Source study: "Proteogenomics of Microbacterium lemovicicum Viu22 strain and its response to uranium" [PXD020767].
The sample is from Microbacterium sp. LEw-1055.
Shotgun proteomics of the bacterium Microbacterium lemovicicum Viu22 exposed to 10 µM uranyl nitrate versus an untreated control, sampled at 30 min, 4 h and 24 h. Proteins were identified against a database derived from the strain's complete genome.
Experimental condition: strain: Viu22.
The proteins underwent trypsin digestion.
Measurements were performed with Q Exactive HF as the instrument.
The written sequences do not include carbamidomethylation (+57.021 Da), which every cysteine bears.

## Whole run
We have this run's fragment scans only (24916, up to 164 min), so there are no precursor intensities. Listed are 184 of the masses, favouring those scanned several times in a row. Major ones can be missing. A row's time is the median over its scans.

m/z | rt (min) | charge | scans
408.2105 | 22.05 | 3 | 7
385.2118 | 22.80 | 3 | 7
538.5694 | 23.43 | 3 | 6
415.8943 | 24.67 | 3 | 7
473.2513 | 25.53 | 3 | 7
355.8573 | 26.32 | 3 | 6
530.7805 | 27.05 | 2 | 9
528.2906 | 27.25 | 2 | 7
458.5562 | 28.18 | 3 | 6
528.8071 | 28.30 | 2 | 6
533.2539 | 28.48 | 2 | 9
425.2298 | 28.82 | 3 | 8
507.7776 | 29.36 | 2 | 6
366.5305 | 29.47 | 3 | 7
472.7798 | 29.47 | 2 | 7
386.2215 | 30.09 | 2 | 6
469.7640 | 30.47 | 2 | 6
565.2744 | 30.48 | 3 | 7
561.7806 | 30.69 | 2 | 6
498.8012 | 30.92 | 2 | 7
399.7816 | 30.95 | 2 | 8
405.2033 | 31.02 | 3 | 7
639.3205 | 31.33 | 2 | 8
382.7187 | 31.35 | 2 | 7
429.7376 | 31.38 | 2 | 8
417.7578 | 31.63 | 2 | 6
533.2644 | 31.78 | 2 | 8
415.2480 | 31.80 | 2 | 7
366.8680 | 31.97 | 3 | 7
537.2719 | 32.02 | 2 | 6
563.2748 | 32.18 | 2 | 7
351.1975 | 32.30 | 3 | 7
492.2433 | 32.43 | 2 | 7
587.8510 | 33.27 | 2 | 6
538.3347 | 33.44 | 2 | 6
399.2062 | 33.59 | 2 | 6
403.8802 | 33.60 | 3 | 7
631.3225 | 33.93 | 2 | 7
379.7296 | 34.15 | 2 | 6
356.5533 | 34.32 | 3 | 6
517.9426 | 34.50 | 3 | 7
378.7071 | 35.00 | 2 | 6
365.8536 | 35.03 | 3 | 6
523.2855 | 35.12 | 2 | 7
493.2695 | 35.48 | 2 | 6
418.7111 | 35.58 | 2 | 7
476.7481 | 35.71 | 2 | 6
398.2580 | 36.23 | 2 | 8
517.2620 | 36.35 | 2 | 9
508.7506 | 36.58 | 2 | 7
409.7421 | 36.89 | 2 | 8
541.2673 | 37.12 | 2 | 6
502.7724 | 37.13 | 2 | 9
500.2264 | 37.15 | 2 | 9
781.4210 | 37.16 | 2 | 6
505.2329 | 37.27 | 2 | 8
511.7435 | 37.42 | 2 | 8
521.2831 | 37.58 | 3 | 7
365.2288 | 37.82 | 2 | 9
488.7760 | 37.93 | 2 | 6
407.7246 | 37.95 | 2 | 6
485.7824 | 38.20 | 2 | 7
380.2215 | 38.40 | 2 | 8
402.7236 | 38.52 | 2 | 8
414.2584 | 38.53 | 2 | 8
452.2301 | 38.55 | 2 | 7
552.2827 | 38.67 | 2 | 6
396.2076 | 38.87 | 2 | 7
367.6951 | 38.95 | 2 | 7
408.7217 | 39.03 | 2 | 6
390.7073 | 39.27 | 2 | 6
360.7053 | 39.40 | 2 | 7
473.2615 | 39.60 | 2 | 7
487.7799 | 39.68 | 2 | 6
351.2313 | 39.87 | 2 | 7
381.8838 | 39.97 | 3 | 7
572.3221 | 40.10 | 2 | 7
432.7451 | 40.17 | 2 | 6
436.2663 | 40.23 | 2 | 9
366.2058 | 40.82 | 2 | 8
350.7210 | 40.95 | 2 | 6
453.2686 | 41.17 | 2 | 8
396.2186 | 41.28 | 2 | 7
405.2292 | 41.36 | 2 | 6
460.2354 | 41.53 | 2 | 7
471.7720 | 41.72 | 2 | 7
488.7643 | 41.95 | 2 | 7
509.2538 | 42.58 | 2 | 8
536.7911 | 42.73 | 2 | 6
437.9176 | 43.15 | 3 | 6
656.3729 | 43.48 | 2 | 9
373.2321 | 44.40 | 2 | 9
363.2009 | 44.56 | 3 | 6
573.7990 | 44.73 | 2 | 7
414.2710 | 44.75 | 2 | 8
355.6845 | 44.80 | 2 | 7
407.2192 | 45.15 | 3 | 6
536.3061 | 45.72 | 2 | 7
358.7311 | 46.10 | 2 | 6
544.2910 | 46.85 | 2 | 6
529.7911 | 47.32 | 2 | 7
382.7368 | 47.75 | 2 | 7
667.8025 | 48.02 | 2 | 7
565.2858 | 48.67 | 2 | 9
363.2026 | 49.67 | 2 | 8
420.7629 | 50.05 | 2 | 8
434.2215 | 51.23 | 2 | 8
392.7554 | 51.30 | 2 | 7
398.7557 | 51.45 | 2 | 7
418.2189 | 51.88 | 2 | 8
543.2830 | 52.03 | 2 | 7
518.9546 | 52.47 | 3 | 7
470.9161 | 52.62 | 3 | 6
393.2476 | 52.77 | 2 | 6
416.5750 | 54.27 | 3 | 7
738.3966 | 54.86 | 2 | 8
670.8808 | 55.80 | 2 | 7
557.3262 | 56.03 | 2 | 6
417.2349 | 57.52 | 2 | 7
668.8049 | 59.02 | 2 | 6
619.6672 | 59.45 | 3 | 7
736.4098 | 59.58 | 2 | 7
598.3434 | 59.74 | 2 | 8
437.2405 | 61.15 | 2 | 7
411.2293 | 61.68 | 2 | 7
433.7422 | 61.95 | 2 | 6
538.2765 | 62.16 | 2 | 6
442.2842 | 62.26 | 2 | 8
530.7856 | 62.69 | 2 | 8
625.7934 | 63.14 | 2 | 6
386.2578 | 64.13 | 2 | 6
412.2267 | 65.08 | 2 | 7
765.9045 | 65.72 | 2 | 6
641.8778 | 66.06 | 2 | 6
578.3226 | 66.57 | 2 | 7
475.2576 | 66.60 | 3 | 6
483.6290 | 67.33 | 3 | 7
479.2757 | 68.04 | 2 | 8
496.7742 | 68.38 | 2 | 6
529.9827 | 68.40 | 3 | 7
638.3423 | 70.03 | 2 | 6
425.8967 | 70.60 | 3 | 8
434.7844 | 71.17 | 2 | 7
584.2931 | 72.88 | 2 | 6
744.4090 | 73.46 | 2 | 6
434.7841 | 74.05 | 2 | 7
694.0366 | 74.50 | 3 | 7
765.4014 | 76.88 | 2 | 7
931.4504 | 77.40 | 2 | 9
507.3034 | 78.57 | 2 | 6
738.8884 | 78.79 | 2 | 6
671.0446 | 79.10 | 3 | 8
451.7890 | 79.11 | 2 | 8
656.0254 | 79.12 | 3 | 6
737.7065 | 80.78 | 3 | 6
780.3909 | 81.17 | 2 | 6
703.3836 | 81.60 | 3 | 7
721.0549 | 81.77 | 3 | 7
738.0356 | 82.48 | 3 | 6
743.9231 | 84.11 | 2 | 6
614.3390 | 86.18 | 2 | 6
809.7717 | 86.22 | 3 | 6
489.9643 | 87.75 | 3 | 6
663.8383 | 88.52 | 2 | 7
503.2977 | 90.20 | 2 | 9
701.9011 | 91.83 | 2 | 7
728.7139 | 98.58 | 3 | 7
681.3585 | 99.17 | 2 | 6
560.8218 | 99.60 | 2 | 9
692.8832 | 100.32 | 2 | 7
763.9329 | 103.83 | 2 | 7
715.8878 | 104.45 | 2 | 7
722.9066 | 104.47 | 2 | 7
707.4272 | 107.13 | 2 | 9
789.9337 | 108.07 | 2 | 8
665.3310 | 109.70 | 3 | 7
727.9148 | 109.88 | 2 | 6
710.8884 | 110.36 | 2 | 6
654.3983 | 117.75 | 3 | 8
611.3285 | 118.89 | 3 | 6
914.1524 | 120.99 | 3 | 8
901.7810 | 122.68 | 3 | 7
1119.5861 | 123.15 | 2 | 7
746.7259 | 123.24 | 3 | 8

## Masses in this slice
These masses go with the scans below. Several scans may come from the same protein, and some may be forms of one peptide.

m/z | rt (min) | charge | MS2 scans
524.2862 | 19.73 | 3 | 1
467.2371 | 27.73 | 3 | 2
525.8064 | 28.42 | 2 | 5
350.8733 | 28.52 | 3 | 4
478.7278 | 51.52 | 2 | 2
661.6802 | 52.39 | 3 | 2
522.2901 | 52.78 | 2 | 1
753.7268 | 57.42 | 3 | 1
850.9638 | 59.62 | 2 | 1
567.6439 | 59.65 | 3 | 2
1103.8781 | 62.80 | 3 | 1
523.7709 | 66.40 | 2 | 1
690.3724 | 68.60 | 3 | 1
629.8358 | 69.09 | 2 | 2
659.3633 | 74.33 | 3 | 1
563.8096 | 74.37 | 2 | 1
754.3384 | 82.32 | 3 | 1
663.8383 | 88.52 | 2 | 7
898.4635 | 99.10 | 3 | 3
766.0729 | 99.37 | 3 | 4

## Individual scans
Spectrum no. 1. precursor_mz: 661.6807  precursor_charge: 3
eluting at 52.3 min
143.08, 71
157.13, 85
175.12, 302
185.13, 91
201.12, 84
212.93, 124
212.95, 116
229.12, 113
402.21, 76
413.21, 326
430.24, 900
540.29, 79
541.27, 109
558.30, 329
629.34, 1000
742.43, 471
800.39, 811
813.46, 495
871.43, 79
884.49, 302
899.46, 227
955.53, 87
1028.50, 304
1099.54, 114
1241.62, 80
Fragment ions:
ion	m/z
y1	175.12
y4	430.24
y5	558.30
y6	629.34
y7	742.43
y8	813.46
y9	884.49
y10	955.53
b4	402.21
b8	800.39
b9	899.46
b10	1028.50
b11	1099.54
b13	1241.62
y4-NH3	413.21
y5-H2O	540.29
y5-NH3	541.27
internal AA	143.08
internal AL-CO	157.13
internal AL	185.13
internal EV-CO	201.12
internal EV	229.12
Hits:
  ASSRPTAEVEAAALAQPSAR [99%]

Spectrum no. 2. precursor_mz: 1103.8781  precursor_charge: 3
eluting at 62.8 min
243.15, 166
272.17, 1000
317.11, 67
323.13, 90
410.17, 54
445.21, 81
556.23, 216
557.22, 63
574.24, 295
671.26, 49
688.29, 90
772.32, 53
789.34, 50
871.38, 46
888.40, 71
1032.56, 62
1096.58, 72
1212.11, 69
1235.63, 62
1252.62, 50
Fragment ions:
ion	m/z
y2	272.17
y20^2+	1032.56
y21^2+	1096.58
b3	317.11
b4	445.21
b5	574.24
b6	688.29
b7	789.34
b8	888.40
y11-NH3	1235.63
y24-NH3^2+	1252.62
b5-H2O	556.23
b5-NH3	557.22
b6-NH3	671.26
b7-NH3	772.32
b8-NH3	871.38
internal NK	243.15
Hits:
  SDNKENTVTEQPVAAATTEAPAEVVAEREPR [90%]

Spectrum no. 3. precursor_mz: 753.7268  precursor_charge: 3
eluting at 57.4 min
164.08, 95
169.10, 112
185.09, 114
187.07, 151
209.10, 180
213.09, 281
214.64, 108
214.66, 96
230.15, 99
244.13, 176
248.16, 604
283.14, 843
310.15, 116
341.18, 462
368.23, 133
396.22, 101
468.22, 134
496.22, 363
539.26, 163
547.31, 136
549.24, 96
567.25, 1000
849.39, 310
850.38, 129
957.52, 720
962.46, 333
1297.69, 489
Fragment ions:
ion	m/z
y2	248.16
y5	547.31
y9	957.52
y12	1297.69
b2	187.07
b5	496.22
b6	567.25
b9	849.39
b10	962.46
y2-H2O	230.15
b6-H2O	549.24
a5	468.22
a6	539.26
internal AP	169.10
internal PD-CO	185.09
internal HA	209.10
internal PD	213.09
internal DK	244.13
internal PGQ	283.14
internal ATH	310.15
internal PDK	341.18
internal PGQI	396.22
Hits:
  ADATHAPGQIPDKPALEGLETK [90%]

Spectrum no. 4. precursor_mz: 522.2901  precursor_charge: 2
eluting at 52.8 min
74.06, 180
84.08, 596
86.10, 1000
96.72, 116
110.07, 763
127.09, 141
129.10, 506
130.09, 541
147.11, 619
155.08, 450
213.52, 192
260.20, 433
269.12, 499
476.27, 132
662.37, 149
Fragment ions:
ion	m/z
y1	147.11
y2	260.20
y4	476.27
y6	662.37
b2	155.08
b3	269.12
y1-H2O	129.10
y1-NH3	130.09
a2	127.09
imm(T)	74.06
imm(K-NH3)	84.08
imm(L/I)	86.10
Hits:
  PGNLSVTDLK [99%]

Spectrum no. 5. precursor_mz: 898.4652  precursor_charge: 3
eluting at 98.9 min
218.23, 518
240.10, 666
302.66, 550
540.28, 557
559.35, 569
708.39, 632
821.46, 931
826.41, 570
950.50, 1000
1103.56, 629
Fragment ions:
ion	m/z
y5	559.35
y10	1103.56
b6	540.28
b8	708.39
b9	821.46
b10	950.50
Hits:
  RPAGASPALEVDGQQIDSDVQAVLEK [60%]

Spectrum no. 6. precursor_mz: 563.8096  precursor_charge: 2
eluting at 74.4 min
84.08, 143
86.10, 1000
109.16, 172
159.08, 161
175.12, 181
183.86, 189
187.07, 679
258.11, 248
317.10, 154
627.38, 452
Fragment ions:
ion	m/z
y1	175.12
y5	627.38
b2	187.07
b3	258.11
a2	159.08
imm(L/I)	86.10
Hits:
  DAAIEPLLER [90%]

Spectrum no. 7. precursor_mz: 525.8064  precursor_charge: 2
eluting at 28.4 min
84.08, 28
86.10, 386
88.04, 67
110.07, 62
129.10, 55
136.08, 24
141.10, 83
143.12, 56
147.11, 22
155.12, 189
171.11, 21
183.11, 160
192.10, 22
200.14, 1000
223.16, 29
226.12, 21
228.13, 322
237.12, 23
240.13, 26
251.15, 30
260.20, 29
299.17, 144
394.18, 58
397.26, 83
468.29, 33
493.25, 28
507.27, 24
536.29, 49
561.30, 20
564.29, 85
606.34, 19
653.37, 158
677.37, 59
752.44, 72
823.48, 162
Fragment ions:
ion	m/z
y1	147.11
y2	260.20
y3	397.26
y4	468.29
y6	653.37
y7	752.44
y8	823.48
b2	228.13
b3	299.17
y1-H2O	129.10
a2	200.14
internal AV-CO	143.12
internal AV	171.11
internal HI-CO	223.16
internal HI	251.15
internal GQAH	394.18
imm(K-NH3)	84.08
imm(L/I)	86.10
imm(H)	110.07
Hits:
  NIAVGQAHIK [99%]
Source protein: Small ribosomal subunit protein uS11 (rpsK, A0A147F509, Microbacterium testaceum)

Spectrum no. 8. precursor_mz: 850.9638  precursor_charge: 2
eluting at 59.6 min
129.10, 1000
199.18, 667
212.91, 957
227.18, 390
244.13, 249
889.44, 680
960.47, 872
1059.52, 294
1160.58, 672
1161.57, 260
Fragment ions:
ion	m/z
y8	889.44
y9	960.47
y10	1059.52
y11	1160.58
b2	227.18
a2	199.18
internal DK	244.13
Hits:
  LLADKTVAGLEANTER [90%]

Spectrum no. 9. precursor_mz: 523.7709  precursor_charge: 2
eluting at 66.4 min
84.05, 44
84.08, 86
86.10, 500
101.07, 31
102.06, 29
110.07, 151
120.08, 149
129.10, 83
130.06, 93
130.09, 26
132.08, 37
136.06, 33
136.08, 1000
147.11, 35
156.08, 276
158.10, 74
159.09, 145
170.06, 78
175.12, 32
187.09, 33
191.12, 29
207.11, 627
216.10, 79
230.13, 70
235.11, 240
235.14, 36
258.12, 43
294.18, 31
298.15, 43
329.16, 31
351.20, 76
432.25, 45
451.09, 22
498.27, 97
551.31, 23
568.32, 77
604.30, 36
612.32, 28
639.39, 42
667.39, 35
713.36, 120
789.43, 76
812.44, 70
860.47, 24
Fragment ions:
ion	m/z
y1	147.11
y2	294.18
y3	351.20
y4	498.27
y6	713.36
y7	812.44
b2	235.11
y1-H2O	129.10
y1-NH3	130.09
a2	207.11
internal SQ	216.10
imm(Q-NH3)	84.05
imm(K-NH3)	84.08
imm(Q)	101.07
imm(F)	120.08
imm(Y)	136.08
Hits:
  AYVSQFGFK [99%]

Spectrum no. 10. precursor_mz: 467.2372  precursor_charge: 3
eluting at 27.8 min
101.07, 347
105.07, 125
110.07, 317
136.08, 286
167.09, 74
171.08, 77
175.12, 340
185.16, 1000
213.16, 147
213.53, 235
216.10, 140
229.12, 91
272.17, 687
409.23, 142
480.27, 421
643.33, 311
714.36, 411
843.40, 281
Fragment ions:
ion	m/z
y1	175.12
y2	272.17
y3	409.23
y4	480.27
y5	643.33
y6	714.36
b2	213.16
a2	185.16
internal SQ	216.10
internal VE	229.12
imm(Q)	101.07
imm(H)	110.07
imm(Y)	136.08
Hits:
  LVESQEAYAHPR [99%]

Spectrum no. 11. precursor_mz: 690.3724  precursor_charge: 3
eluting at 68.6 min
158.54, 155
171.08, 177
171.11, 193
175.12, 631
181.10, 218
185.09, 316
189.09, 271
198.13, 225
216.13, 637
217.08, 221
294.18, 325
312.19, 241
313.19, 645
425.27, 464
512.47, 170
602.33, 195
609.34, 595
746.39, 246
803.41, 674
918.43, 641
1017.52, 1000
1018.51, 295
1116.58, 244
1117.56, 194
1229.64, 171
Fragment ions:
ion	m/z
y1	175.12
y5	609.34
y6	746.39
y7	803.41
y8	918.43
y9	1017.52
y10	1116.58
y11	1229.64
b2	217.08
a2	189.09
internal PS	185.09
internal SK-H2O	198.13
internal SK	216.13
internal PTL-H2O	294.18
internal PTL	312.19
internal PSK	313.19
internal PTLL	425.27
Hits:
  TDPSKPTLLVVDGHSLAYR [99%]

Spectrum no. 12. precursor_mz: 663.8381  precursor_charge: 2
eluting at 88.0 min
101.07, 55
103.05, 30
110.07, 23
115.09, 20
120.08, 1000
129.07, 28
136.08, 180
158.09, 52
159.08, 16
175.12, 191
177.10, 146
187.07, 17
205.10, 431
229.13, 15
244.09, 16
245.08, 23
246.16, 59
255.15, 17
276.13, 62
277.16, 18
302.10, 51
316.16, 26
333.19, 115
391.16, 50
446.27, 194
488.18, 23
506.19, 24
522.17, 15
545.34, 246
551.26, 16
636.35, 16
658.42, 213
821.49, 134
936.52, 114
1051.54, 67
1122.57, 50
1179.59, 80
Fragment ions:
ion	m/z
y1	175.12
y2	246.16
y3	333.19
y4	446.27
y5	545.34
y6	658.42
y7	821.49
y8	936.52
y9	1051.54
y10	1122.57
y11	1179.59
b2	205.10
b3	276.13
b4	391.16
b5	506.19
y1-NH3	158.09
y2-NH3	229.13
y3-NH3	316.16
b5-H2O	488.18
a2	177.10
internal GA-CO	101.07
internal GA	129.07
internal SA	159.08
internal AD	187.07
internal GAD	244.09
internal ADD	302.10
imm(F)	120.08
imm(Y)	136.08
Hits:
  FGADDYLVLSAR [99%]

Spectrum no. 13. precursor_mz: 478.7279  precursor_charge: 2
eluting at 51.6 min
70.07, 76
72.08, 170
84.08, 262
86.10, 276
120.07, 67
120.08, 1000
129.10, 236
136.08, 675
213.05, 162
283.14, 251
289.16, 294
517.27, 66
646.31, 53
Fragment ions:
ion	m/z
y3	289.16
y5	517.27
y6	646.31
a2	283.14
imm(L/I)	86.10
imm(F)	120.08
imm(Y)	136.08
Hits:
  FYELDGGR [90%]
Source protein: Fatty acid ABC transporter ATP-binding/permease protein (RSA3_09435, A0A147F7I0, Microbacterium testaceum)

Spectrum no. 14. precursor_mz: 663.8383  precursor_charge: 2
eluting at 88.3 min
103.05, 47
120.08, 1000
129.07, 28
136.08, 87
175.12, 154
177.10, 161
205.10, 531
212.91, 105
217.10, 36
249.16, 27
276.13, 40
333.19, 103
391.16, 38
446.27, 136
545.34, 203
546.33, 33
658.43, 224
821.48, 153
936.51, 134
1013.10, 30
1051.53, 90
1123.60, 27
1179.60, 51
The same precursor as scan 12 and at about the same time. Recurring here: that scan's y3, y4, y5, y6, y7, y8, y9 and y11.
Fragment ions:
ion	m/z
y1	175.12
y3	333.19
y4	446.27
y5	545.34
y6	658.43
y7	821.48
y8	936.51
y9	1051.53
y11	1179.60
b2	205.10
b3	276.13
b4	391.16
a2	177.10
internal GA	129.07
imm(F)	120.08
imm(Y)	136.08
Hits:
  FGADDYLVLSAR [99%]

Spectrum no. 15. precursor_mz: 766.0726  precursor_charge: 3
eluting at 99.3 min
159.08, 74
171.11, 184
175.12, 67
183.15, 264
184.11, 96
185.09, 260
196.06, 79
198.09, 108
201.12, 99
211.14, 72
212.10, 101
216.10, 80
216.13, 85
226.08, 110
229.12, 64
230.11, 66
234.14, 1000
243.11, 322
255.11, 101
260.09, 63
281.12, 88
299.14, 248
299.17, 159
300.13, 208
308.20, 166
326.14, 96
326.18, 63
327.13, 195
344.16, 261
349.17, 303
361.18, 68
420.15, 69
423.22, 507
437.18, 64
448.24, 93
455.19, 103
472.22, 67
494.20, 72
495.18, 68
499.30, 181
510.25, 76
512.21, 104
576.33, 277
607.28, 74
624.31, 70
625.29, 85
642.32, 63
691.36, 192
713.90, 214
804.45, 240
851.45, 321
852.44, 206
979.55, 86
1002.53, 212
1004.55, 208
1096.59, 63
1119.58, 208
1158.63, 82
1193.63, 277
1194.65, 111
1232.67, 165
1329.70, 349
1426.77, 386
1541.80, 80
Fragment ions:
ion	m/z
y2	234.14
y3	349.17
y4	448.24
y5	576.33
y6	691.36
y7	804.45
y9	1004.55
y10	1119.58
y11	1232.67
y12	1329.70
y13	1426.77
y13^2+	713.90
y14	1541.80
b3	230.11
b4	344.16
b5	472.22
b7	642.32
y2-H2O	216.13
b3-H2O	212.10
b4-H2O	326.14
b4-NH3	327.13
b5-NH3	455.19
b6-NH3	512.21
b7-H2O	624.31
b7-NH3	625.29
internal GT	159.08
internal GI	171.11
internal PI-CO	183.15
internal TN-H2O	198.09
internal SL	201.12
internal PI	211.14
internal TN	216.10
internal ID	229.12
internal NQ	243.11
internal QGI	299.17
internal NQG	300.13
internal PPI	308.20
internal IDPP	423.22
internal PPIDS	510.25
Hits:
  AGTNQGIIDPPIDSLLDKVDSK [99%]

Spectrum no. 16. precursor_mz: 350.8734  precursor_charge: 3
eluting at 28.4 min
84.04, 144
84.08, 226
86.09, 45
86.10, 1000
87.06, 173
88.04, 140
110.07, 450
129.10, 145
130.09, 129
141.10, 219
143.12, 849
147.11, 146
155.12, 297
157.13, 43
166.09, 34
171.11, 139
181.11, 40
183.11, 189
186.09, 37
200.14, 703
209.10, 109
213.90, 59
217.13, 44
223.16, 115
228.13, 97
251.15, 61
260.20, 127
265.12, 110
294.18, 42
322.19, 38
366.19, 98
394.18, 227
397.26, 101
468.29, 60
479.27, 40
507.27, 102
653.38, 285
The same neutral mass as scan 7, at another charge and at about the same time. Shared peaks include scan 7's b2, y1, y2, y3, y4 and y6.
Fragment ions:
ion	m/z
y1	147.11
y2	260.20
y3	397.26
y4	468.29
y6	653.38
b2	228.13
y1-H2O	129.10
y1-NH3	130.09
a1	87.06
a2	200.14
internal AV-CO	143.12
internal AV	171.11
internal AH-CO	181.11
internal GQ	186.09
internal AH	209.10
internal HI-CO	223.16
internal HI	251.15
internal AHI	322.19
internal GQAH	394.18
imm(Q-NH3)	84.04
imm(K-NH3)	84.08
imm(L/I)	86.10
imm(H)	110.07
Hits:
  NIAVGQAHIK [99%]
Source protein: Small ribosomal subunit protein uS11 (rpsK, A0A147F509, Microbacterium testaceum)

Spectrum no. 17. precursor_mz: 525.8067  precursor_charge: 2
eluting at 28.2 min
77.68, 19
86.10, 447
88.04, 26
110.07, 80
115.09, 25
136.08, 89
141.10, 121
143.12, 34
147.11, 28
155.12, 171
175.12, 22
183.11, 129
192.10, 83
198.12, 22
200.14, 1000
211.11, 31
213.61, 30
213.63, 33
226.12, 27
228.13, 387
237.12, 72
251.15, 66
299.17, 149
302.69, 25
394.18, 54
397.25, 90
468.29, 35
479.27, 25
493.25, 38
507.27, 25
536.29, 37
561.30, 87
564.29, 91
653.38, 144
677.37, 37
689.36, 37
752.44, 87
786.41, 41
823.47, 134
The same neutral mass as scan 16, at another charge and at about the same time. Recurring here: scan 16's b2, y1, y3, y4 and y6.
Fragment ions:
ion	m/z
y1	147.11
y3	397.25
y4	468.29
y6	653.38
y7	752.44
y8	823.47
b2	228.13
b3	299.17
b2-NH3	211.11
a2	200.14
internal HI	251.15
internal GQAH	394.18
imm(L/I)	86.10
imm(H)	110.07
Hits:
  NIAVGQAHIK [99%]
Source protein: Small ribosomal subunit protein uS11 (rpsK, A0A147F509, Microbacterium testaceum)

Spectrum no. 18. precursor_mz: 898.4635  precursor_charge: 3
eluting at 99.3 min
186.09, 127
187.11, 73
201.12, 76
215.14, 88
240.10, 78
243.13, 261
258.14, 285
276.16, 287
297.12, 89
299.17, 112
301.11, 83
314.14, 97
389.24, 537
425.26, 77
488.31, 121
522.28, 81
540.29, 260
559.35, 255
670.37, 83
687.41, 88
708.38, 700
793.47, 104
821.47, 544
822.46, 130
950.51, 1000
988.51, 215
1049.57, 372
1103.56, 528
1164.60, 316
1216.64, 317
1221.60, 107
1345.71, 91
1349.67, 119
Fragment ions:
ion	m/z
y2	276.16
y3	389.24
y4	488.31
y5	559.35
y6	687.41
y9	988.51
y10	1103.56
y11	1216.64
b6	540.29
b8	708.38
b9	821.47
b10	950.51
b11	1049.57
b12	1164.60
b13	1221.60
b14	1349.67
y2-H2O	258.14
y6-NH3	670.37
b6-H2O	522.28
a9	793.47
internal GQ	186.09
internal LE-CO	215.14
internal LE	243.13
internal VQA	299.17
internal DGQ	301.11
internal GQQ	314.14
Hits:
  RPAGASPALEVDGQQIDSDVQAVLEK [99%]

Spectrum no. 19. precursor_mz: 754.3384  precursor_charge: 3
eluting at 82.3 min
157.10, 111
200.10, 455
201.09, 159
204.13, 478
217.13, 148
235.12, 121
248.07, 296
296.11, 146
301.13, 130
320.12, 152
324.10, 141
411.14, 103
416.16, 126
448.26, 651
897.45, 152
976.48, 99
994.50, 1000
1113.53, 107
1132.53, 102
Fragment ions:
ion	m/z
y2	204.13
y4	448.26
y9	897.45
y10	994.50
b3	200.10
internal AE	201.09
internal SC	248.07
internal CY-CO	296.11
internal CY	324.10
internal DYH	416.16
Hits:
  AGAESCYIDYHPSFGASPFGK [90%]
Source protein: Methionine aminopeptidase (map_2, A0A4Y4B6L1, Microbacterium maritypicum)

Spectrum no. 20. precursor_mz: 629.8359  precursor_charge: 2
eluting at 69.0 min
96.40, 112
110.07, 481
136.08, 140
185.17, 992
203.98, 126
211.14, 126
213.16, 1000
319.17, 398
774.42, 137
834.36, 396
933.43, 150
Fragment ions:
ion	m/z
y3	319.17
y8	834.36
y9	933.43
b2	213.16
a2	185.17
Hits:
  VLLVDDVADSGR [90%]
Source protein: Phosphoribosyltransferase (RSA3_08685, A0A147F7U5, Microbacterium testaceum)

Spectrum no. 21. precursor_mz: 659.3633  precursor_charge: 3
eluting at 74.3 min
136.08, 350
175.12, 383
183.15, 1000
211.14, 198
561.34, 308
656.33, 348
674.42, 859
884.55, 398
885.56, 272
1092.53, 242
Fragment ions:
ion	m/z
y1	175.12
y5	561.34
y6	674.42
y8	884.55
b10	1092.53
internal PI-CO	183.15
internal PI	211.14
Hits:
  RPPEPVEGETPIITLATR [60%]

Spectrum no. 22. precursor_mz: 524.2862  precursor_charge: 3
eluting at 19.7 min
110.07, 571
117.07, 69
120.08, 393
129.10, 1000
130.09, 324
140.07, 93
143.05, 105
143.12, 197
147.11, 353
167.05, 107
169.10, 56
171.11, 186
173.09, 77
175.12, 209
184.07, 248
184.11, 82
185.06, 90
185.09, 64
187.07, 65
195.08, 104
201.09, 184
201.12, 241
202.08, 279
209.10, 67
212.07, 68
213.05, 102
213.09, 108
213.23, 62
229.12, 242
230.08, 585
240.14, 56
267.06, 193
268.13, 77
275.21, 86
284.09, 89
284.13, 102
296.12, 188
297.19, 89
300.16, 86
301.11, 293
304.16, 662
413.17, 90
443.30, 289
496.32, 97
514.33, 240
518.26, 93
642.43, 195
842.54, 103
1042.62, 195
Fragment ions:
ion	m/z
y1	147.11
y2	275.21
y4	443.30
y5	514.33
y6	642.43
y10	1042.62
b2	230.08
b3	301.11
y1-H2O	129.10
y1-NH3	130.09
b2-H2O	212.07
b2-NH3	213.05
b3-NH3	284.09
a2	202.08
internal KAP	297.19
internal AVE	300.16
Hits:
  NDAVEAETVKAPAKK [99%]

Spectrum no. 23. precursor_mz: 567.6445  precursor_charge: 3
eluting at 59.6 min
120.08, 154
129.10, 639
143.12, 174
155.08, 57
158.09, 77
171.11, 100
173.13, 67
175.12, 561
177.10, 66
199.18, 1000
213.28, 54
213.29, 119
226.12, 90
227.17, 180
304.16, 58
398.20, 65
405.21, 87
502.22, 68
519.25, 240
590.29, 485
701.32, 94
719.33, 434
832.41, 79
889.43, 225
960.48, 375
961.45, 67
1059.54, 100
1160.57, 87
The same neutral mass as scan 8, at another charge and at about the same time. The peaks in common include scan 8's b2, y8, y9 and y10.
Fragment ions:
ion	m/z
y1	175.12
y2	304.16
y3	405.21
y4	519.25
y5	590.29
y6	719.33
y7	832.41
y8	889.43
y9	960.48
y10	1059.54
b2	227.17
y1-NH3	158.09
y4-NH3	502.22
y6-H2O	701.32
a2	199.18
internal VA-CO	143.12
internal VA	171.11
Hits:
  LLADKTVAGLEANTER [99%]

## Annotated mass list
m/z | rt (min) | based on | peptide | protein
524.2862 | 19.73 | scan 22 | NDAVEAETVKAPAKK | -
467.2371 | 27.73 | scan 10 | LVESQEAYAHPR | -
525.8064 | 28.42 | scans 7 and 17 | NIAVGQAHIK | rpsK
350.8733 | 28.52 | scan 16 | NIAVGQAHIK | rpsK
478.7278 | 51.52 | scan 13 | FYELDGGR | Fatty acid ABC transporter ATP-binding/permease protein (A0A147F7I0)
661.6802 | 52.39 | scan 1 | ASSRPTAEVEAAALAQPSAR | -
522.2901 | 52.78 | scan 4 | PGNLSVTDLK | -
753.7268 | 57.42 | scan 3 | ADATHAPGQIPDKPALEGLETK | -
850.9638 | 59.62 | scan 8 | LLADKTVAGLEANTER | -
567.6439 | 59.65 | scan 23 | LLADKTVAGLEANTER | -
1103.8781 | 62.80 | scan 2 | SDNKENTVTEQPVAAATTEAPAEVVAEREPR | -
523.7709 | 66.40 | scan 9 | AYVSQFGFK | -
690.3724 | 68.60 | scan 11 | TDPSKPTLLVVDGHSLAYR | -
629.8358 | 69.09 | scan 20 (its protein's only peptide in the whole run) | VLLVDDVADSGR | Phosphoribosyltransferase (A0A147F7U5) (rests on one peptide)
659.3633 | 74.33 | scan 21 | RPPEPVEGETPIITLATR (uncertain) | -
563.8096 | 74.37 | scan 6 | DAAIEPLLER | -
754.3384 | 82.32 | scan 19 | AGAESCYIDYHPSFGASPFGK | Methionine aminopeptidase (A0A4Y4B6L1)
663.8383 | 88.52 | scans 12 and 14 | FGADDYLVLSAR | -
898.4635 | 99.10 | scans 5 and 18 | RPAGASPALEVDGQQIDSDVQAVLEK | -
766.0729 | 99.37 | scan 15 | AGTNQGIIDPPIDSLLDKVDSK | -